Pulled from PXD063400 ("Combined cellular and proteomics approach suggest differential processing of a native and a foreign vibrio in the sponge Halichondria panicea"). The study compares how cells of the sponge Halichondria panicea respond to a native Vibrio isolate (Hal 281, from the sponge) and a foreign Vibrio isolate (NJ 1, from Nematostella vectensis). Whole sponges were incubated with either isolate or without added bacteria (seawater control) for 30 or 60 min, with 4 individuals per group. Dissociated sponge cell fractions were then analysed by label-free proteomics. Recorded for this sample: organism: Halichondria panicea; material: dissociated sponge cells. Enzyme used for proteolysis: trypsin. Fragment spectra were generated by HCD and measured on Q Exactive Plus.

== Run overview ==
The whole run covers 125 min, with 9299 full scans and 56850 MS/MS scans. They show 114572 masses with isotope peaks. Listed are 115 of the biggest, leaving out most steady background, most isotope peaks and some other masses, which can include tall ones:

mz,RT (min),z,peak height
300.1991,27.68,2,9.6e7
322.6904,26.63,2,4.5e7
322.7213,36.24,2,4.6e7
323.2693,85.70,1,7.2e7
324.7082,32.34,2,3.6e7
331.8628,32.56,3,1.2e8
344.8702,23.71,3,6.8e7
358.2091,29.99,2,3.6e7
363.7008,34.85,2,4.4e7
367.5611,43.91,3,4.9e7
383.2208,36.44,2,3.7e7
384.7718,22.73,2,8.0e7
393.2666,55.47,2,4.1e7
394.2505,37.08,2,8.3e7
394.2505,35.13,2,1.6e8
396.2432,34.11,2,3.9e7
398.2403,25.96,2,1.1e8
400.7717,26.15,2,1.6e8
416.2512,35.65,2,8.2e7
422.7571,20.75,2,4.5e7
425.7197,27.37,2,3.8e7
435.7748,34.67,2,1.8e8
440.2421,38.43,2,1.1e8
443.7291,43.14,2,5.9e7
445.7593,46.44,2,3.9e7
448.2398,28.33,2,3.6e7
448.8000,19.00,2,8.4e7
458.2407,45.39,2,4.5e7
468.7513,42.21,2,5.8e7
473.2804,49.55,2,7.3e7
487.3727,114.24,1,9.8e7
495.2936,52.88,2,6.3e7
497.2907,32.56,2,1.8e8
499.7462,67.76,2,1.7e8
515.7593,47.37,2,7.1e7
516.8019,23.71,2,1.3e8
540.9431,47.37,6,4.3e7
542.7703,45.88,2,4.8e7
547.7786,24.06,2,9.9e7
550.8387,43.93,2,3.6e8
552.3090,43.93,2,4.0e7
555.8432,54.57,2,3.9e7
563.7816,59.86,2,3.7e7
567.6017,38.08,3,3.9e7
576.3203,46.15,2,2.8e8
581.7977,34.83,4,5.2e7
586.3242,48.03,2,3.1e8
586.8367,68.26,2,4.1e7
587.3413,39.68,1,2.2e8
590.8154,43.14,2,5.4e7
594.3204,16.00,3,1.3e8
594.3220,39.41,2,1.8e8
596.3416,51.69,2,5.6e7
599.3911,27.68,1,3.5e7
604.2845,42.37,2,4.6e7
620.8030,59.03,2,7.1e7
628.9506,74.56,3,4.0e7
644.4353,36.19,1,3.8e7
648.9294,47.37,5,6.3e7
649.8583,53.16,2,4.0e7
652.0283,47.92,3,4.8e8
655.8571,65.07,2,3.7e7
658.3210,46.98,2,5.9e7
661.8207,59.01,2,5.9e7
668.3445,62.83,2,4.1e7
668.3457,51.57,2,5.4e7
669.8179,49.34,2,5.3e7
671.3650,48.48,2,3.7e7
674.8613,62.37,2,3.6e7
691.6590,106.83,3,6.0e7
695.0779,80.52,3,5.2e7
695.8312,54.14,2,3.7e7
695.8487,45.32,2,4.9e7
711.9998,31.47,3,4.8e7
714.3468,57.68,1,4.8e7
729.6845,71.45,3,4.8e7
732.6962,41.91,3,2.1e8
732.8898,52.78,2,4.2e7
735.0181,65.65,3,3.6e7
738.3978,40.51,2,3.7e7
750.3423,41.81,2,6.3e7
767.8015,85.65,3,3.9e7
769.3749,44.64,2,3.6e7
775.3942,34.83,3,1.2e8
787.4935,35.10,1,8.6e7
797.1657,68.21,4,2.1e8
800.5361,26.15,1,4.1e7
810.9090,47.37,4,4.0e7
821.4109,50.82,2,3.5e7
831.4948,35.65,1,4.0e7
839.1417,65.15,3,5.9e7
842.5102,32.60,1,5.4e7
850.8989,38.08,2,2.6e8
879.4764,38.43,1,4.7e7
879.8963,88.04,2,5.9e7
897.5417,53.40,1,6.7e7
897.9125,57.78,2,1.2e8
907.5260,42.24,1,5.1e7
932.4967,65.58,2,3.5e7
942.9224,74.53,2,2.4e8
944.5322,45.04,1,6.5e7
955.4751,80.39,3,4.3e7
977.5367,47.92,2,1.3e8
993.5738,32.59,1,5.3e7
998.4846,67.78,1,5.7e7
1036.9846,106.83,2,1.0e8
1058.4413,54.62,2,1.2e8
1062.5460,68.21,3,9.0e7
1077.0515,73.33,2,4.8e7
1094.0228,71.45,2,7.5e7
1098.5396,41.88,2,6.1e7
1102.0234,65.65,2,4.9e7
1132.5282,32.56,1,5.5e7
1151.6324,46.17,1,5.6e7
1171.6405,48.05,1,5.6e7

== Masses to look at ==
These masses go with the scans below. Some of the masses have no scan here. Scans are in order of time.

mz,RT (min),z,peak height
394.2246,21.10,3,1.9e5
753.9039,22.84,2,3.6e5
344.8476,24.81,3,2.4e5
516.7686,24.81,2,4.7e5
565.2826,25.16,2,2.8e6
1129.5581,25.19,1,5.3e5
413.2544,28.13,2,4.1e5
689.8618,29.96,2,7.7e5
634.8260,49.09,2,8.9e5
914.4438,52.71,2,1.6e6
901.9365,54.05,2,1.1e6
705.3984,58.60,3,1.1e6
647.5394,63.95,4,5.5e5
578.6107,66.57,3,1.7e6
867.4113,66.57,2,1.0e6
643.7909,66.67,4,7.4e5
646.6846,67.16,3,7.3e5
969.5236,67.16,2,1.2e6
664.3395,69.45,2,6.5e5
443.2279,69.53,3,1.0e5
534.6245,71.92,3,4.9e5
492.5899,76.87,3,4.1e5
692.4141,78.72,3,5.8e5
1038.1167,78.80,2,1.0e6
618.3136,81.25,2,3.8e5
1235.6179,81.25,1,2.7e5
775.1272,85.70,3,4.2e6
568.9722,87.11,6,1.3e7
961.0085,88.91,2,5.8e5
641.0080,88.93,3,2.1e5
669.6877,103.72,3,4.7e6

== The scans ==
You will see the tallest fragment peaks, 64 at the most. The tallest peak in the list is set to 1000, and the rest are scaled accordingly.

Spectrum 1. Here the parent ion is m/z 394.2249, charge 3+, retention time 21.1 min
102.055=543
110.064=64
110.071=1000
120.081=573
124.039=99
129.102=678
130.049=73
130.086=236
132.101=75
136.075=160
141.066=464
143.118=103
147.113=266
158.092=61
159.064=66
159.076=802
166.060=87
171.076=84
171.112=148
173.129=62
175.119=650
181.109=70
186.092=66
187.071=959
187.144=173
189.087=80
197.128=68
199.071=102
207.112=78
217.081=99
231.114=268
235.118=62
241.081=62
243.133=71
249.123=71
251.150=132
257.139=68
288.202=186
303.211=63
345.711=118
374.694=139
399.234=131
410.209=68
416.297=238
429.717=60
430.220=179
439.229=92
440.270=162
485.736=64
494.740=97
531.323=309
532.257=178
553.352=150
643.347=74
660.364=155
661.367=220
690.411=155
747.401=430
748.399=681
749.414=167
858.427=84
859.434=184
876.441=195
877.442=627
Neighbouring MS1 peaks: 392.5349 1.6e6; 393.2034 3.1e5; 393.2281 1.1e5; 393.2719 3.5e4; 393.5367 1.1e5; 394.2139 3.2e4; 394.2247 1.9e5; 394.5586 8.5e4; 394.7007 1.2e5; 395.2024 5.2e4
Proposed sequence: no confident match

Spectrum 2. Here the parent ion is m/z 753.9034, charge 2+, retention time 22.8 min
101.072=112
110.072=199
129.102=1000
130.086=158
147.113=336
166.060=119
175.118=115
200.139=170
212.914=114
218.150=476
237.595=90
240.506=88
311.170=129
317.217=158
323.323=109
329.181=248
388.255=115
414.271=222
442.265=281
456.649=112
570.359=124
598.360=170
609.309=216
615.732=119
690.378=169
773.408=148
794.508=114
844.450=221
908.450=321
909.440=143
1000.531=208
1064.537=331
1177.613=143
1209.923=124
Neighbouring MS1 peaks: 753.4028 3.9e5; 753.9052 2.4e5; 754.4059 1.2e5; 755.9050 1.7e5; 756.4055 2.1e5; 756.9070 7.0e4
Proposed sequence: KADIGIAM[Oxidation]GSGTAVAK with an M+1 precursor [0.90]
Assigned peaks:
- y1-H2O+, 129.102
- y1-NH3+, 130.086
- y1+, 147.113
- b2+, 200.139
- y2+, 218.150
- y3+, 317.217
- internal GTAV, 329.181
- y4+, 388.255
- a6+, 570.359
- b6+, 598.360
- y8+, 690.378
- y10-CH4SO+, 844.450
- y10+, 908.450

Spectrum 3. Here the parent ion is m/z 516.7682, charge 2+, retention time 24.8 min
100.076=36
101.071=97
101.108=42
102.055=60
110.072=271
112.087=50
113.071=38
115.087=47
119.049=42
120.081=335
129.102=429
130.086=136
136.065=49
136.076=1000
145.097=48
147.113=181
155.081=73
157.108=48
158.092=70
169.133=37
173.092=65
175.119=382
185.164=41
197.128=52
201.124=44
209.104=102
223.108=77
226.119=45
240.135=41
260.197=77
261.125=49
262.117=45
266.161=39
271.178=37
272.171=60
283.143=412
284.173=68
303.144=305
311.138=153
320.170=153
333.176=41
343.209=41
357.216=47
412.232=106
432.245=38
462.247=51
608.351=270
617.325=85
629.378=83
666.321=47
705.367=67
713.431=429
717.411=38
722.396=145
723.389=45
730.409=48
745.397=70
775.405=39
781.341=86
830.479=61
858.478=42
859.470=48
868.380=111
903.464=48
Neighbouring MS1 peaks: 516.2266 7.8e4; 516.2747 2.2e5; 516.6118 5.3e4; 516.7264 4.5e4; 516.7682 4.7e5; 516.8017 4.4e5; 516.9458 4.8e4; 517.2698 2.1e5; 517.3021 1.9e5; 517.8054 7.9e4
Proposed sequence: YFNPVGAHK [0.98]
Assigned peaks:
- imm K, 101.108
- imm H, 110.072
- imm F, 120.081
- y1-H2O+, 129.102
- y1-NH3+, 130.086
- imm Y, 136.076
- y1+, 147.113
- internal PV-CO, 169.133
- internal PV, 197.128
- internal AH, 209.104
- internal FN, 262.117
- y2-H2O+, 266.161
- a2+, 283.143
- y2+, 284.173
- b2+, 311.138
- y4+, 412.232
- internal PVGAH, 462.247
- y6+, 608.351
- y7-NH3+, 705.367
- y7+, 722.396

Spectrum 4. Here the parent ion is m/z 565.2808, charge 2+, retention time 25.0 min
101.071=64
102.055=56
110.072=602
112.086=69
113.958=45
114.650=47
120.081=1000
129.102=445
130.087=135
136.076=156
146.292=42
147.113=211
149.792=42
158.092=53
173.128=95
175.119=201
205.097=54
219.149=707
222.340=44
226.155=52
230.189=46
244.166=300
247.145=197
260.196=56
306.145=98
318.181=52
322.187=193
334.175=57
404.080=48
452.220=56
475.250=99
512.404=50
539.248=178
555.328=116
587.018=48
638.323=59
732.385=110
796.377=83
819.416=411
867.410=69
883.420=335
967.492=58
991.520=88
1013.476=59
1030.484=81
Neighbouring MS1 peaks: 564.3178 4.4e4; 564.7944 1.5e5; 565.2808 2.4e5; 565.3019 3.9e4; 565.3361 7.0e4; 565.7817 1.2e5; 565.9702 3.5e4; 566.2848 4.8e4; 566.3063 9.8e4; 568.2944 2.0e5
Proposed sequence: VFSGTVSTGM[Oxidation]K [0.99]
Assigned peaks:
- imm F, 120.081
- y1-H2O+, 129.102
- y1-NH3+, 130.087
- y1+, 147.113
- a2+, 219.149
- b2+, 247.145
- b3+, 334.175
- y4+, 452.220
- y5-CH4SO+, 475.250
- y5+, 539.248
- y6+, 638.323
- y8-CH4SO+, 732.385
- y8+, 796.377
- y9-CH4SO+, 819.416
- y9+, 883.420
- y10+, 1030.484

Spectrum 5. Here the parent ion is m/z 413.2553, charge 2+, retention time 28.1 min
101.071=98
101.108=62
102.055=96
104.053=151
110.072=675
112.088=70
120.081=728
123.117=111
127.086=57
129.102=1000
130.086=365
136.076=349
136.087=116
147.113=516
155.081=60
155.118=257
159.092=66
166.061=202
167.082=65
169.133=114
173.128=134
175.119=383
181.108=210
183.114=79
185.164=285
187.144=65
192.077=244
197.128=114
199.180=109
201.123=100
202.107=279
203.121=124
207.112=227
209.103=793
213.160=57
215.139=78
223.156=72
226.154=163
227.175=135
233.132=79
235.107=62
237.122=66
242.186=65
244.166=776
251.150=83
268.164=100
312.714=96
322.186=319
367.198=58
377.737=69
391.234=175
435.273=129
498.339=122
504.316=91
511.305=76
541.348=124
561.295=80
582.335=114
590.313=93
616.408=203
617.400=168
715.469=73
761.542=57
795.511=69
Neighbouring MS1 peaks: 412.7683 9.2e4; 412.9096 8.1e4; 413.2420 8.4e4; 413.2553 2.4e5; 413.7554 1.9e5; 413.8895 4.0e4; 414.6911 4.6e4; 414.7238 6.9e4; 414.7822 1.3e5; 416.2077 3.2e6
Proposed sequence: AHLIFPK [0.99]
Assigned peaks:
- imm K, 101.108
- imm H, 110.072
- imm F, 120.081
- y1-H2O+, 129.102
- y1-NH3+, 130.086
- y1+, 147.113
- a2+, 181.108
- internal LI-CO, 199.180
- b2+, 209.103
- internal HL-CO, 223.156
- y2-H2O+, 226.154
- internal LI, 227.175
- y2+, 244.166
- internal HL, 251.150
- b3+, 322.186
- y6++, 377.737
- y3+, 391.234
- b4+, 435.273
- y4+, 504.316
- internal HLIF, 511.305
- b5+, 582.335
- y5+, 617.400

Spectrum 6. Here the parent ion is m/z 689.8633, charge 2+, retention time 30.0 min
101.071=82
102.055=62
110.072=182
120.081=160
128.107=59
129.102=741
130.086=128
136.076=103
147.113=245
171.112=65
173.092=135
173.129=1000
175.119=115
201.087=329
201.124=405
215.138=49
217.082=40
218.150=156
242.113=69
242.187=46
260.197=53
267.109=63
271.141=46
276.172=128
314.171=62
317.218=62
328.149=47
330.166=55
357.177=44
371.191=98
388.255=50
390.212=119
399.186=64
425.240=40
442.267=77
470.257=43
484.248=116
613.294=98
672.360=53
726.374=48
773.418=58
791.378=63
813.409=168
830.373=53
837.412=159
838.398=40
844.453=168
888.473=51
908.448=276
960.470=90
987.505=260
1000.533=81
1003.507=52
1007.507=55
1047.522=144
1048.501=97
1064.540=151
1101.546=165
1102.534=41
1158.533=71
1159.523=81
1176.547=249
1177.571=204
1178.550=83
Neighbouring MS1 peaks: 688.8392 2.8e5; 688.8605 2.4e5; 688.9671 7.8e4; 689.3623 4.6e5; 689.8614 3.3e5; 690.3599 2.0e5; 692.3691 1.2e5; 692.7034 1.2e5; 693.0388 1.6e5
Proposed sequence: ADIGIAM[Oxidation]GSGTAVAK with an M+1 precursor [0.99]
Assigned peaks:
- y1-H2O+, 129.102
- y1-NH3+, 130.086
- y1+, 147.113
- y2-NH3+, 201.124
- y2+, 218.150
- y3+, 317.218
- b4+, 357.177
- y4+, 388.255
- a5+, 442.267
- b5+, 470.257
- y8-H2O+, 672.360
- y9-CH4SO+, 773.418
- y9+, 837.412
- y10-CH4SO+, 844.453
- y10+, 908.448

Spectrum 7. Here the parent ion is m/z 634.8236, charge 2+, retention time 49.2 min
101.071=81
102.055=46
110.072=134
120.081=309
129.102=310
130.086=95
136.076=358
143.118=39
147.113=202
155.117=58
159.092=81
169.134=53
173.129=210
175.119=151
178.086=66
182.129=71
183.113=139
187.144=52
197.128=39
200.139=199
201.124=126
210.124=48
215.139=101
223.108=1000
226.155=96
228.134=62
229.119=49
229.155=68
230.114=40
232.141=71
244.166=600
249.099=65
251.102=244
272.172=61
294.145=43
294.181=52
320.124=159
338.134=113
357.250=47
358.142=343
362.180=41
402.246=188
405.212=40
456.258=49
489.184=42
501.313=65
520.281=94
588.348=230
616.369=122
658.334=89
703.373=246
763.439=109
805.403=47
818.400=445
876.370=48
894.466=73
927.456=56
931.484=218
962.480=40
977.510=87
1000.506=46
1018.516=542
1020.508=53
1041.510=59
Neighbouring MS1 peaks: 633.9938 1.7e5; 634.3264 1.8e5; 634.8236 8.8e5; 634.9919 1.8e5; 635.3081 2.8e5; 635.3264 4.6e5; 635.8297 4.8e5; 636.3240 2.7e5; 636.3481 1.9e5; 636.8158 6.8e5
Proposed sequence: QVM[Oxidation]MFSATLPK [0.98]
Assigned peaks:
- a1+, 101.071
- imm F, 120.081
- y1-H2O+, 129.102
- y1-NH3+, 130.086
- y1+, 147.113
- a2+, 200.139
- b2-H2O+, 210.124
- y2-H2O+, 226.155
- b2+, 228.134
- y2+, 244.166
- y3+, 357.250
- b3-NH3+, 358.142
- b4-NH3+, 489.184
- y6+, 616.369
- y7+, 763.439
- y9-CH4SO+, 977.510
- y9+, 1041.510

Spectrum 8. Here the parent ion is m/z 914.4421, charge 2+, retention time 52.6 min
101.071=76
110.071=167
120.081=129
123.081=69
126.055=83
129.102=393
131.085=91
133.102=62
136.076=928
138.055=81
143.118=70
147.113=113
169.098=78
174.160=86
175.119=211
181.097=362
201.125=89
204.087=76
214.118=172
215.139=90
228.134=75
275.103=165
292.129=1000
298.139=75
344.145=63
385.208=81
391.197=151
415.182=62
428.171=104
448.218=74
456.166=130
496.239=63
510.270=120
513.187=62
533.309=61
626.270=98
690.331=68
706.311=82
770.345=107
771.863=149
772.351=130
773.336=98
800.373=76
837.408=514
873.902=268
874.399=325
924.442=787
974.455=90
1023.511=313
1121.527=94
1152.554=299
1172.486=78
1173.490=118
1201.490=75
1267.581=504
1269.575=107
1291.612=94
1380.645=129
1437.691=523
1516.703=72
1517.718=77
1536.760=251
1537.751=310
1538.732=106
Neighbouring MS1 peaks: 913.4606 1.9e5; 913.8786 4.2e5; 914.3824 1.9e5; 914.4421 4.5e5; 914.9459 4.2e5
Proposed sequence: unassigned

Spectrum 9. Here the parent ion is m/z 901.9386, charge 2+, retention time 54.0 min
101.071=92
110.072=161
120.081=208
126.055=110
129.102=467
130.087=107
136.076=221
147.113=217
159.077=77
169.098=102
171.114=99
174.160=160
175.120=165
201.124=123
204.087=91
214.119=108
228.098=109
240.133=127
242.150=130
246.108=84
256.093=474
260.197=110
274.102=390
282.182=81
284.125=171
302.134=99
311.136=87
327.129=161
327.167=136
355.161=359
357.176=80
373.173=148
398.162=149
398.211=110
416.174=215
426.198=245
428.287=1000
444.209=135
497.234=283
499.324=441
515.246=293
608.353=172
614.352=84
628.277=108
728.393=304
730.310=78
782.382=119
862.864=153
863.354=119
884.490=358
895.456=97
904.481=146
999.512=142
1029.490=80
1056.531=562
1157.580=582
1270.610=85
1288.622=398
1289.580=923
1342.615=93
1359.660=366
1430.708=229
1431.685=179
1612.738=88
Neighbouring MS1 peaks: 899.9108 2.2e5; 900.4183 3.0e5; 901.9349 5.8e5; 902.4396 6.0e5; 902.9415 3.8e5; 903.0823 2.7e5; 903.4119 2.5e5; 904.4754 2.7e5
Proposed sequence: NEISAMTGDGVNDAPALK [0.99]
Assigned peaks:
- y1-H2O+, 129.102
- y1-NH3+, 130.087
- y1+, 147.113
- internal SA, 159.077
- internal AP, 169.098
- internal IS, 201.124
- internal VN, 214.119
- internal APA, 240.133
- internal TGD-H2O, 256.093
- y2+, 260.197
- internal TGD, 274.102
- internal PAL, 282.182
- internal DAP, 284.125
- internal DAPA, 355.161
- b3+, 357.176
- b4-H2O+, 426.198
- y4+, 428.287
- b4+, 444.209
- b5-H2O+, 497.234
- y5+, 499.324
- b5+, 515.246
- y6+, 614.352
- b6-H2O+, 628.277
- y7+, 728.393
- b7-NH3+, 730.310
- y9+, 884.490
- y10+, 999.512
- y11+, 1056.531
- y12+, 1157.580
- y13-H2O+, 1270.610
- y13+, 1288.622
- y14+, 1359.660

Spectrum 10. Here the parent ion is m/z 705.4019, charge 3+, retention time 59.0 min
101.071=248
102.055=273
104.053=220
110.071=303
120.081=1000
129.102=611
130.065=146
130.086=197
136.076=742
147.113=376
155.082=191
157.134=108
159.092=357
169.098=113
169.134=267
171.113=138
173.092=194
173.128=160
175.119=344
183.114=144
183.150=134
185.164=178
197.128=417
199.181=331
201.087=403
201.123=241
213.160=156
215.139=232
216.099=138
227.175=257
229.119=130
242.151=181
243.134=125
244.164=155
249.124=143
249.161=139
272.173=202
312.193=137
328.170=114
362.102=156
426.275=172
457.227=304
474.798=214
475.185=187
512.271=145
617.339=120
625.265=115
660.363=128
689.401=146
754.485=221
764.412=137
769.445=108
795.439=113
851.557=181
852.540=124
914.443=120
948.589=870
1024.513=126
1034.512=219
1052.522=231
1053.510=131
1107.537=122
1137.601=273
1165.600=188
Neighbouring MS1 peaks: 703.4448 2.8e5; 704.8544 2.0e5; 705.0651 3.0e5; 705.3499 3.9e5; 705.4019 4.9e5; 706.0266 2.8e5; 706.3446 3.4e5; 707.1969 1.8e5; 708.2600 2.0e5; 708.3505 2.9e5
Proposed sequence: GAAALARLKVFEGIPPPYDK with an M+1 precursor [0.35]; or LVQPTVASSLRASSNRQTAK [0.10]
Assigned peaks under the best match:
- a2+, 101.071
- imm E, 102.055
- imm F, 120.081
- y1-H2O+, 129.102
- y1-NH3+, 130.086
- imm Y, 136.076
- y1+, 147.113
- b9+, 852.540

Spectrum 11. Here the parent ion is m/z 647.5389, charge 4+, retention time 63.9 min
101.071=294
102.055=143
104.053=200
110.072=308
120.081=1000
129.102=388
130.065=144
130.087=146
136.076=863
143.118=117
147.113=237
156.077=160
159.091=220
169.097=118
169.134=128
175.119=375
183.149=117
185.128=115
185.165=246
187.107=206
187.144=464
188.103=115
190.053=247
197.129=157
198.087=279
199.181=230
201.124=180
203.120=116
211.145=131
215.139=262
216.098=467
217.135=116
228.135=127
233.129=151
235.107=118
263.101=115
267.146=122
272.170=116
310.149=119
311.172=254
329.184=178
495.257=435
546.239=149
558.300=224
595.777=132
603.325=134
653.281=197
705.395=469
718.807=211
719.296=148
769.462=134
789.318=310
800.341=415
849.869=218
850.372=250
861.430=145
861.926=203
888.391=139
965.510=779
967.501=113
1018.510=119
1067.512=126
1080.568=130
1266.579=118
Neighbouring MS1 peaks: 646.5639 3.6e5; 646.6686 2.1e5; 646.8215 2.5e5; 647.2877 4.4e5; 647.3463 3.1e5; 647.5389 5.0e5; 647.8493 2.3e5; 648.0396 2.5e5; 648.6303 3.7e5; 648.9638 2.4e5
Proposed sequence: GPMLM[Oxidation]QDVVYMDEMAHFDRER with an M+1 precursor [0.50]; or GPM[Oxidation]LMQDVVYMDEMAHFDRER with an M+1 precursor [0.40]
Assigned peaks under the best match:
- imm Q, 101.071
- imm E, 102.055
- imm M, 104.053
- imm H, 110.072
- imm F, 120.081
- imm Y, 136.076
- y1+, 175.119
- b5+, 546.239
- y9++, 595.777
- y10++, 653.281
- y11++, 718.807
- b7+, 789.318
- y12++, 800.341
- y13++, 849.869
- y13++ iso1, 850.372
- b8+, 888.391

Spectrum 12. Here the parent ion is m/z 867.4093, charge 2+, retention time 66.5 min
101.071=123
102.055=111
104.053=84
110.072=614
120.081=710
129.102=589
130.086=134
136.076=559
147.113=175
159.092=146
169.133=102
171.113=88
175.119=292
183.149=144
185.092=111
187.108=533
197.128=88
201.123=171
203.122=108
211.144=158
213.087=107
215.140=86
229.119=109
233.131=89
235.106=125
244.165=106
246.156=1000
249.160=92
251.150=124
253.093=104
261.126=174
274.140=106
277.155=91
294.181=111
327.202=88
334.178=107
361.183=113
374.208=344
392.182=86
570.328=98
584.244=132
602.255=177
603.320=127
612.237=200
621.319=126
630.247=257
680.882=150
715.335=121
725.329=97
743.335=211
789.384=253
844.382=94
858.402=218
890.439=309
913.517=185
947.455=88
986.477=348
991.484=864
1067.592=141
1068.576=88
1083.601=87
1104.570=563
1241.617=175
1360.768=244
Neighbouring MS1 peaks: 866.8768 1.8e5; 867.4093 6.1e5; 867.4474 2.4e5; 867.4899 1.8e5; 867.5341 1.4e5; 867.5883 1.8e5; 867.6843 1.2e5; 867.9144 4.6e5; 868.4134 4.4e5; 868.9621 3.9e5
Proposed sequence: ETFN[Deamidated]HLTTWLEDAR [0.98]
Assigned peaks:
- a1+, 102.055
- imm H, 110.072
- imm F, 120.081
- imm W, 159.092
- y1+, 175.119
- internal LT-H2O, 197.128
- b2-H2O+, 213.087
- internal LT, 215.140
- y2+, 246.156
- internal HL, 251.150
- internal N[Deamidated]H, 253.093
- y3+, 361.183
- a5+, 602.255
- y5+, 603.320
- b5-H2O+, 612.237
- y10++, 621.319
- b5+, 630.247
- b6-H2O+, 725.329
- b6+, 743.335
- y6+, 789.384
- b7+, 844.382
- precursor-H2O++, 858.402
- y7+, 890.439
- y8+, 991.484
- y9+, 1104.570
- y10+, 1241.617

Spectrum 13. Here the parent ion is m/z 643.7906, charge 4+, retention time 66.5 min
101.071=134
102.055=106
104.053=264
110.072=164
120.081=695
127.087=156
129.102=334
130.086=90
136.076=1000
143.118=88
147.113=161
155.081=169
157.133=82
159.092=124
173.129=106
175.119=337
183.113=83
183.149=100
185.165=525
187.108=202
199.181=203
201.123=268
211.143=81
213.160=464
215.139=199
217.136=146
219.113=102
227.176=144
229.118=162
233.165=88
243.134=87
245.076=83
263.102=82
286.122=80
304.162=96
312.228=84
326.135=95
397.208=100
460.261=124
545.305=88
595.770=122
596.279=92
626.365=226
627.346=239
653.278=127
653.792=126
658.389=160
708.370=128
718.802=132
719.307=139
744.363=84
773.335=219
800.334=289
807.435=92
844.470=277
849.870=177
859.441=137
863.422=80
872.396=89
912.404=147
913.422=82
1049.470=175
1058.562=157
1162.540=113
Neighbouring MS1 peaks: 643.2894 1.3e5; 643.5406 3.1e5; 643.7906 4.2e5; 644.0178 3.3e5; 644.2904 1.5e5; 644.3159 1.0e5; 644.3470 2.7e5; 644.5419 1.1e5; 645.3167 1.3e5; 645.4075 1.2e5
Proposed sequence: GPMLMQDVVYMDEMAHFDRER with an M+2 precursor [0.99]
Assigned peaks:
- imm Q, 101.071
- imm E, 102.055
- imm M, 104.053
- imm H, 110.072
- imm F, 120.081
- a2+, 127.087
- imm Y, 136.076
- b2+, 155.081
- y1+, 175.119
- b3+, 286.122
- y2+, 304.162
- y3+, 460.261
- y9++, 595.770
- y10++, 653.278
- y11++, 718.802
- y11++ iso1, 719.307
- b7+, 773.335
- y12++, 800.334
- y13++, 849.870
- b8+, 872.396
- y7-NH3+, 913.422

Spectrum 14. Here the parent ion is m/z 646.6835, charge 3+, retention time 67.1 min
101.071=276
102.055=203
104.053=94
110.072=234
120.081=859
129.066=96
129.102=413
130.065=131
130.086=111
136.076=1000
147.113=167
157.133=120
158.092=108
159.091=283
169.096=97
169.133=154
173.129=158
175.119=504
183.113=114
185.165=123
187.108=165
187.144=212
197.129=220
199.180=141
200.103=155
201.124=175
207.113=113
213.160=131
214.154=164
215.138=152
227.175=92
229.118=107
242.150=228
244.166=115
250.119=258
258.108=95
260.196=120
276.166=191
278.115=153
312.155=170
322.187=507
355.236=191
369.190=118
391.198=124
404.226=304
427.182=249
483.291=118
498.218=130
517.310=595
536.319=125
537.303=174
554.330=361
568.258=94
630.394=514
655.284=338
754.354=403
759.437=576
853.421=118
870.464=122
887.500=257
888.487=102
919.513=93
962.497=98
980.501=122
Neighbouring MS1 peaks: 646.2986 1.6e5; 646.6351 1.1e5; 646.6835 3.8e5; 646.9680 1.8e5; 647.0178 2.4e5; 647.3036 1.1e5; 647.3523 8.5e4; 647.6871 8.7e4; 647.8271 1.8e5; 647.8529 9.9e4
Proposed sequence: QLLQAPVDDAQEILQTR [0.99]
Assigned peaks:
- a1+, 101.071
- imm E, 102.055
- y1-NH3+, 158.092
- y1+, 175.119
- a2+, 214.154
- b2+, 242.150
- y2+, 276.166
- internal PVD, 312.155
- b3+, 355.236
- y3+, 404.226
- internal PVDD, 427.182
- b4+, 483.291
- internal PVDDA, 498.218
- y4+, 517.310
- b5-H2O+, 536.319
- b5-NH3+, 537.303
- b5+, 554.330
- y5+, 630.394
- y6+, 759.437
- y7-NH3+, 870.464
- y7+, 887.500
- b9-H2O+, 962.497
- b9+, 980.501

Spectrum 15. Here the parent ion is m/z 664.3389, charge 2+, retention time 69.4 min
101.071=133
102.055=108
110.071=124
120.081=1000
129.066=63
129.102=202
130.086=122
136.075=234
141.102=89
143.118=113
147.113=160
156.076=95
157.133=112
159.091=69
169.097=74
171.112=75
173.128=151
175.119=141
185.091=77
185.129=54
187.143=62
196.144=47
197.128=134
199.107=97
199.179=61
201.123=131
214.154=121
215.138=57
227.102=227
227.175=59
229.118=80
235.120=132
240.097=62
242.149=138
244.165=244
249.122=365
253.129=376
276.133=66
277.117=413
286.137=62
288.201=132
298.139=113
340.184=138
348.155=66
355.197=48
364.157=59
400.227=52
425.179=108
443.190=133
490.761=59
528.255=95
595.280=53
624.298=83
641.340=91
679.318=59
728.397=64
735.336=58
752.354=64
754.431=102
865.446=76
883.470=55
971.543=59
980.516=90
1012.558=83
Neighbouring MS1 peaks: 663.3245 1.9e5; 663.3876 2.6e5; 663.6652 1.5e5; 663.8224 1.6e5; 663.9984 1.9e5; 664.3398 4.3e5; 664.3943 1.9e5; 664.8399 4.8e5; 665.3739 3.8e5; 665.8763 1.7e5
Proposed sequence: FEAPEILFQPH [0.99]
Assigned peaks:
- imm Q, 101.071
- imm E, 102.055
- imm H, 110.071
- imm F, 120.081
- y1+, 156.076
- y2-H2O+, 235.120
- a2+, 249.122
- y2+, 253.129
- b2+, 277.117
- internal EAP, 298.139
- internal PEI, 340.184
- b3+, 348.155
- y3-NH3+, 364.157
- y8++, 490.761
- y4+, 528.255
- y5+, 641.340
- internal PEILFQ, 728.397
- y6+, 754.431
- y7-H2O+, 865.446
- y7+, 883.470
- y8+, 980.516

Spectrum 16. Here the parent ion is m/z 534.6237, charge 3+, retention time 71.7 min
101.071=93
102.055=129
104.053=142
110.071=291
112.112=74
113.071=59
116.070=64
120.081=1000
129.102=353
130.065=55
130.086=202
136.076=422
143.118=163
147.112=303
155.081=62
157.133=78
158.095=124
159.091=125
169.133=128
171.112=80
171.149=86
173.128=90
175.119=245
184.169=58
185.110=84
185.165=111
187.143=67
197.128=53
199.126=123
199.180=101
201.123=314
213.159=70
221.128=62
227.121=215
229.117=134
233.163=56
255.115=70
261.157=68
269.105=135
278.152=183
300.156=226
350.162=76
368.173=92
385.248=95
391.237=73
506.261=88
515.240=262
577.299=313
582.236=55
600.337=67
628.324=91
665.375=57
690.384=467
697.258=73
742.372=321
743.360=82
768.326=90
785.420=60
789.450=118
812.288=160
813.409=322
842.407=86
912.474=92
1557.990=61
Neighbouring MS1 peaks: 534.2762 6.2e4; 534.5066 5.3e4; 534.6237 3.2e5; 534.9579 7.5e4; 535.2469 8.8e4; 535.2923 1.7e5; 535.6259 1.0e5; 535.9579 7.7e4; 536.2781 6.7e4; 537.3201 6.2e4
Proposed sequence: HMVFLGGAVLAN[Deamidated]LMK [0.99]
Assigned peaks:
- imm M, 104.053
- imm H, 110.071
- imm F, 120.081
- y1-H2O+, 129.102
- y1-NH3+, 130.086
- internal LG-CO, 143.118
- y1+, 147.112
- internal LG, 171.112
- internal VL-CO, 185.165
- internal N[Deamidated]L-CO, 201.123
- internal VL, 213.159
- internal N[Deamidated]L, 229.117
- internal FL-CO, 233.163
- internal FL, 261.157
- b2+, 269.105
- y2+, 278.152
- internal LAN[Deamidated], 300.156
- b3-H2O+, 350.162
- b3+, 368.173
- y3+, 391.237
- y4+, 506.261
- b4+, 515.240
- y5+, 577.299
- b5+, 628.324
- y6+, 690.384
- b7+, 742.372
- y7+, 789.450
- b8+, 813.409
- b9+, 912.474

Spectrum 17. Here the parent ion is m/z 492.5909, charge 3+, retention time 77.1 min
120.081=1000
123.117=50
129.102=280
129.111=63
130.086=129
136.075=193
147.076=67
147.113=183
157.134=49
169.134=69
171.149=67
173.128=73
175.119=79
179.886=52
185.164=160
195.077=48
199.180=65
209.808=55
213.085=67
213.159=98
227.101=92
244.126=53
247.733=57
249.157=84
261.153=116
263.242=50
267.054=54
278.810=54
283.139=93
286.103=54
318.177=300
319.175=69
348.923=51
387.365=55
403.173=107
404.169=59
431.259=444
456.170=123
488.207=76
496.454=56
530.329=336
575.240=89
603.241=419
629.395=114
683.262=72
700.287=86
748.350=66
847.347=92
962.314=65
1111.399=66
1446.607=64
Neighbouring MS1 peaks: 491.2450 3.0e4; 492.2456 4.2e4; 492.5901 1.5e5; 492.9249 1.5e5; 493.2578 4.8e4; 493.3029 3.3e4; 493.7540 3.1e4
Proposed sequence: DPENFPFVVIGNK [0.50]; or DPENFPFVVLGNK [0.50]
Assigned peaks under the best match:
- imm F, 120.081
- y1-H2O+, 129.102
- y1-NH3+, 130.086
- y1+, 147.113
- internal VI-CO, 185.164
- b2-H2O+, 195.077
- b2+, 213.085
- internal VI, 213.159
- internal PE, 227.101
- y2-NH3+, 244.126
- y2+, 261.153
- y3+, 318.177
- y4+, 431.259
- b4+, 456.170
- y5+, 530.329
- a5+, 575.240
- b5+, 603.241
- y6+, 629.395
- b6-NH3+, 683.262
- b6+, 700.287
- b7+, 847.347

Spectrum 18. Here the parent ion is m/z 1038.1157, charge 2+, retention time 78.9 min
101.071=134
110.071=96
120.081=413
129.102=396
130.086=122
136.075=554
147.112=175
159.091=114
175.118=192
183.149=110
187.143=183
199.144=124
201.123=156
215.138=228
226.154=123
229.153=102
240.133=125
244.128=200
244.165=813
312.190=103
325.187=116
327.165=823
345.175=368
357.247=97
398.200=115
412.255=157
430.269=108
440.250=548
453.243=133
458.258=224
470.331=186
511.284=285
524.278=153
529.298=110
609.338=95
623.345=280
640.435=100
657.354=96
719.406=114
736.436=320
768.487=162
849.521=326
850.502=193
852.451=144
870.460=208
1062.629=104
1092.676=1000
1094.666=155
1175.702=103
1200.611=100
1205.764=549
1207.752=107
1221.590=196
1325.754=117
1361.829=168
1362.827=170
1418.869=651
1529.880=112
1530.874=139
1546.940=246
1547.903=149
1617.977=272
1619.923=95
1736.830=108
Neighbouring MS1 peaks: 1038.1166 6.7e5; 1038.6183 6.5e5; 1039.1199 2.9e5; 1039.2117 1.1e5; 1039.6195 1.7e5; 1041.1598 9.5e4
Proposed sequence: SGVTIAQGGVLPNIQAVLLPK [0.99]
Assigned peaks:
- imm Q, 101.071
- y1-H2O+, 129.102
- y1-NH3+, 130.086
- y1+, 147.112
- internal TI-CO, 187.143
- internal VT, 201.123
- internal TI, 215.138
- y2-H2O+, 226.154
- b3+, 244.128
- y2+, 244.165
- internal LPN, 325.187
- b4-H2O+, 327.165
- b4+, 345.175
- y3+, 357.247
- internal IQAV, 412.255
- b5-H2O+, 440.250
- internal PNIQ, 453.243
- b5+, 458.258
- y4+, 470.331
- b6-H2O+, 511.284
- internal PNIQA, 524.278
- b6+, 529.298
- internal PNIQAV, 623.345
- y6+, 640.435
- b7+, 657.354
- y7+, 768.487
- b10-H2O+, 852.451
- b10+, 870.460
- y10+, 1092.676
- y11+, 1205.764
- y13+, 1361.829
- y13+ iso1, 1362.827
- y14+, 1418.869
- y15-NH3+, 1529.880
- y15-NH3+ iso1, 1530.874
- y15+, 1546.940
- y16+, 1617.977

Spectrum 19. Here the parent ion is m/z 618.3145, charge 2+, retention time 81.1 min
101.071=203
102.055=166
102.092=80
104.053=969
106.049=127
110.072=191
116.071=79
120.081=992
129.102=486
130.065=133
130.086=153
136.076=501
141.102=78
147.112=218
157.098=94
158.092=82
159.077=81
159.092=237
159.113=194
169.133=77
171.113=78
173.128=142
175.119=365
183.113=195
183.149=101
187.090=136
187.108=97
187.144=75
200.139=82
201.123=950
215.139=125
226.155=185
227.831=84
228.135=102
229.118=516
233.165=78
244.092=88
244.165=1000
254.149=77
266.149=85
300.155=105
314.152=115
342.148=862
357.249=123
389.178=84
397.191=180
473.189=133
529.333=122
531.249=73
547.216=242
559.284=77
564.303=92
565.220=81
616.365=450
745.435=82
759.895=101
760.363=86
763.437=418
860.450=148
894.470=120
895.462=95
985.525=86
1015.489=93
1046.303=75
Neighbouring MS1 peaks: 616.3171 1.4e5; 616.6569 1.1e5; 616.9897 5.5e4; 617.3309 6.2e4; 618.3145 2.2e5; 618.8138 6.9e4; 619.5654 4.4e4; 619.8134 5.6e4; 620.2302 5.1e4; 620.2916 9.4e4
Compared with scan 7, this peptide measures about 33.02 Da lighter. Recurring here: scan 7's y1+, y2+, y3+, y6+ and y7+.
Proposed sequence: [Gln->pyro-Glu]-QVMMFSATLPK [0.99]
Assigned peaks:
- imm Q, 101.071
- imm M, 104.053
- imm F, 120.081
- y1-H2O+, 129.102
- y1-NH3+, 130.086
- y1+, 147.112
- internal SA, 159.077
- a2+, 183.113
- internal TL-CO, 187.144
- internal TL, 215.139
- y2-H2O+, 226.155
- y2+, 244.165
- a3+, 314.152
- b3+, 342.148
- y3+, 357.249
- b4+, 473.189
- y5+, 529.333
- y6+, 616.365
- y7+, 763.437
- y8+, 894.470

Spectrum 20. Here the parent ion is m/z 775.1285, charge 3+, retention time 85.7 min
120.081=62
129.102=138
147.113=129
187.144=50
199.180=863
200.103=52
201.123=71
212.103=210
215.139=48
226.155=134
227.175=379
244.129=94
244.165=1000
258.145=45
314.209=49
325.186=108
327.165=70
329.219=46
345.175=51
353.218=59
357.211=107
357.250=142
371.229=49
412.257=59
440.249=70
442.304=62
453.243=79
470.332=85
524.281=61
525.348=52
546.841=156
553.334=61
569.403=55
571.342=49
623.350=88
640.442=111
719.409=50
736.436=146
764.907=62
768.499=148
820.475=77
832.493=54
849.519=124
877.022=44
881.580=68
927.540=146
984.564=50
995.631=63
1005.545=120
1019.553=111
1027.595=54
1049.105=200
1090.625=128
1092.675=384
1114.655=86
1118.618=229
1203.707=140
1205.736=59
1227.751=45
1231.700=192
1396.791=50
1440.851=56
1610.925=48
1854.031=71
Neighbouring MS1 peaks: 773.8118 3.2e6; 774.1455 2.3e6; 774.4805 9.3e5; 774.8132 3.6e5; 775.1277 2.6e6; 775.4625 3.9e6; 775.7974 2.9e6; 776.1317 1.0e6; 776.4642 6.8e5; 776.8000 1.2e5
Proposed sequence: LLHGVTIASGGVLPN[Deamidated]INPVLLPK [0.55]; or LLHGVTIASGGVLPNIN[Deamidated]PVLLPK [0.30]
Assigned peaks under the best match:
- y1-H2O+, 129.102
- y1+, 147.113
- internal TI-CO, 187.144
- a2+, 199.180
- internal VT, 201.123
- internal NP, 212.103
- internal TI, 215.139
- y2-H2O+, 226.155
- b2+, 227.175
- y2+, 244.165
- internal GVT, 258.145
- internal VTI, 314.209
- internal INP, 325.186
- y3+, 357.250
- internal GVTI, 371.229
- y4+, 470.332
- y10++, 553.334
- y5+, 569.403
- y21++, 1049.105
- b19+, 1854.031

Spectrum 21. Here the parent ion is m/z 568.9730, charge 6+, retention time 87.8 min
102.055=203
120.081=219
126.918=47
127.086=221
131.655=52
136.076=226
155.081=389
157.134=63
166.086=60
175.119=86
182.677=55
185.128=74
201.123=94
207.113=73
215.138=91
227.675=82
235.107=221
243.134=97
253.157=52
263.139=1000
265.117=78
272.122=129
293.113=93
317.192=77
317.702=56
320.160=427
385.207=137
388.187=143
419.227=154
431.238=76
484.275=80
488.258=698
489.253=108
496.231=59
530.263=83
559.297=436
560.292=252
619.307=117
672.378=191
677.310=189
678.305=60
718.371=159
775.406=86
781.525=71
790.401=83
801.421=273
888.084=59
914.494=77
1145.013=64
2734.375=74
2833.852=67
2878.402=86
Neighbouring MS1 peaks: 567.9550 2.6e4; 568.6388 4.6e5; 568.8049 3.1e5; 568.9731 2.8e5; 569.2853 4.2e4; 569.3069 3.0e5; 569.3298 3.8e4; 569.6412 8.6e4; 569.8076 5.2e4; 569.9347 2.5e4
Proposed sequence: YAERVGAGAPVYLAAVMEYLAAEVLELAGNAAR [0.90]
Assigned peaks:
- imm E, 102.055
- imm Y, 136.076
- y1+, 175.119
- a2+, 207.113
- b2+, 235.107
- internal AAE, 272.122
- y3+, 317.192
- internal LAAE, 385.207
- internal YLAA, 419.227
- y4+, 431.238
- y5+, 488.258
- y6+, 559.297
- y7+, 672.378
- y8+, 801.421

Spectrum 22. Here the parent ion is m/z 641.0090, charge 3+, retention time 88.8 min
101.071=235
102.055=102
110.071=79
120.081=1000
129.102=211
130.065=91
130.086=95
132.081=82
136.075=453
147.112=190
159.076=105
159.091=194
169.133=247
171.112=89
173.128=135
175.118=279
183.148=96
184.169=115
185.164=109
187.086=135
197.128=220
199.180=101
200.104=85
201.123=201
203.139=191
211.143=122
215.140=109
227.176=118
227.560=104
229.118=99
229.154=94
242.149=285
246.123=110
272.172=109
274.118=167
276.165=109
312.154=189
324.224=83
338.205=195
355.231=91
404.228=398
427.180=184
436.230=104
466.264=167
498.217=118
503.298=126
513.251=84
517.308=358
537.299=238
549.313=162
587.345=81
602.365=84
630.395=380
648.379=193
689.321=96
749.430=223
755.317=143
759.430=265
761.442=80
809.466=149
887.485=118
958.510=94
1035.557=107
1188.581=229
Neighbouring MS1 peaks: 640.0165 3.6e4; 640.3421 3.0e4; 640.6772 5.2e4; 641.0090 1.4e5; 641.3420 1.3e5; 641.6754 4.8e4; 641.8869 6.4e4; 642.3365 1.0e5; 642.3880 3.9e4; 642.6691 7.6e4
Relative to scan 14, this peptide measures about 17.02 Da lighter. Recurring here: scan 14's y1+, y2+, y3+, y4+, y5+, y6+ and y7+. Shifted by that mass: that scan's b3+ to 338.205, b4+ to 466.264, b5+ to 537.299.
Proposed sequence: [Gln->pyro-Glu]-QLLQAPVDDAQEILQTR [0.99]
Assigned peaks:
- imm Q, 101.071
- imm E, 102.055
- y1+, 175.118
- a2+, 197.128
- y2+, 276.165
- internal PVD, 312.154
- b3+, 338.205
- internal LLQ, 355.231
- y3+, 404.228
- internal PVDD, 427.180
- b4+, 466.264
- internal PVDDA, 498.217
- y4+, 517.308
- b5+, 537.299
- y5+, 630.395
- y6+, 759.430
- y7+, 887.485
- y8+, 958.510
- y10+, 1188.581

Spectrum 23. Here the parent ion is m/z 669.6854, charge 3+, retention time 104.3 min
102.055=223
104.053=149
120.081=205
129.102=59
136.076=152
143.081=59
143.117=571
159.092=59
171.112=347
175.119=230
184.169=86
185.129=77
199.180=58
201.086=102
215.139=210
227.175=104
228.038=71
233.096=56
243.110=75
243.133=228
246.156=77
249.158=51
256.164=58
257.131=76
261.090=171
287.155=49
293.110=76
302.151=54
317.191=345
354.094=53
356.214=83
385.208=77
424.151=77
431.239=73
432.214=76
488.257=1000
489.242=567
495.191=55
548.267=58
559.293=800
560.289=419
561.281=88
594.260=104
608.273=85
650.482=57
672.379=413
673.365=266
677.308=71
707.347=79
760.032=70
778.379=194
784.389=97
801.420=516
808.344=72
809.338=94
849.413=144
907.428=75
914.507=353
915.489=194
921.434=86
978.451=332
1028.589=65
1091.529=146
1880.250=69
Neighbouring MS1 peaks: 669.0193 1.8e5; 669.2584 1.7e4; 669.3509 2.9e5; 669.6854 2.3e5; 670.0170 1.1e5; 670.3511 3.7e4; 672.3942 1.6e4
Relative to scan 21, this peptide measures about 1401.76 Da lighter. The peaks in common include scan 21's y1+, y3+, y4+, y5+, y6+, y7+ and y8+.
Proposed sequence: AVM[Oxidation]EYLAAEVLELAGNAAR [0.90]
Assigned peaks:
- imm E, 102.055
- imm M, 104.053
- imm Y, 136.076
- internal AA, 143.081
- a2+, 143.117
- b2+, 171.112
- y1+, 175.119
- internal LA, 185.129
- internal AE, 201.086
- internal LE-CO, 215.139
- internal AGN, 243.110
- internal LE, 243.133
- y2+, 246.156
- internal LAA, 256.164
- internal EY, 293.110
- y3+, 317.191
- internal LAAE, 385.208
- y4+, 431.239
- y5+, 488.257
- y6+, 559.293
- y7+, 672.379
- y8-NH3+, 784.389
- y8+, 801.420
- y9+, 914.507

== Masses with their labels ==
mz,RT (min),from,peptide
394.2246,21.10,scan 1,not assigned
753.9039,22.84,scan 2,KADIGIAM[Oxidation]GSGTAVAK with an M+1 precursor
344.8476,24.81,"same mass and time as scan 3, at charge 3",YFNPVGAHK
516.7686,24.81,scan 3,YFNPVGAHK
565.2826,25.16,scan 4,VFSGTVSTGM[Oxidation]K
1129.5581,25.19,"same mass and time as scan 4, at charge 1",VFSGTVSTGM[Oxidation]K
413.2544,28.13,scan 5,AHLIFPK
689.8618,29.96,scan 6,ADIGIAM[Oxidation]GSGTAVAK with an M+1 precursor
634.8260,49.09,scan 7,QVM[Oxidation]MFSATLPK
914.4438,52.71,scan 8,not assigned
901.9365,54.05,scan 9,NEISAMTGDGVNDAPALK
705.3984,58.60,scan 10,GAAALARLKVFEGIPPPYDK with an M+1 precursor (only a guess)
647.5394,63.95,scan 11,GPMLM[Oxidation]QDVVYMDEMAHFDRER with an M+1 precursor (site uncertain)
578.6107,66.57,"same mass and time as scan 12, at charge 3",ETFN[Deamidated]HLTTWLEDAR
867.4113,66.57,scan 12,ETFN[Deamidated]HLTTWLEDAR
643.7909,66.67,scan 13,GPMLMQDVVYMDEMAHFDRER with an M+2 precursor
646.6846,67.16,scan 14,QLLQAPVDDAQEILQTR
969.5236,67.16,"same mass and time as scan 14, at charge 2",QLLQAPVDDAQEILQTR
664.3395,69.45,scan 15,FEAPEILFQPH
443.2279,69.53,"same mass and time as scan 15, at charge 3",FEAPEILFQPH
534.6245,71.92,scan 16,HMVFLGGAVLAN[Deamidated]LMK
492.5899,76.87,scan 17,DPENFPFVVIGNK (I or L uncertain)
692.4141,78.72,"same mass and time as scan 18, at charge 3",SGVTIAQGGVLPNIQAVLLPK
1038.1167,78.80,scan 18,SGVTIAQGGVLPNIQAVLLPK
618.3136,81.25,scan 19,[Gln->pyro-Glu]-QVMMFSATLPK
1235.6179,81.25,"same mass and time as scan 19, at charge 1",[Gln->pyro-Glu]-QVMMFSATLPK
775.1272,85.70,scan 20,LLHGVTIASGGVLPN[Deamidated]INPVLLPK (site uncertain)
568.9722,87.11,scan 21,YAERVGAGAPVYLAAVMEYLAAEVLELAGNAAR
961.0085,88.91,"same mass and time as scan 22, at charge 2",[Gln->pyro-Glu]-QLLQAPVDDAQEILQTR
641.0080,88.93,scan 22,[Gln->pyro-Glu]-QLLQAPVDDAQEILQTR
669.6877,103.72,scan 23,AVM[Oxidation]EYLAAEVLELAGNAAR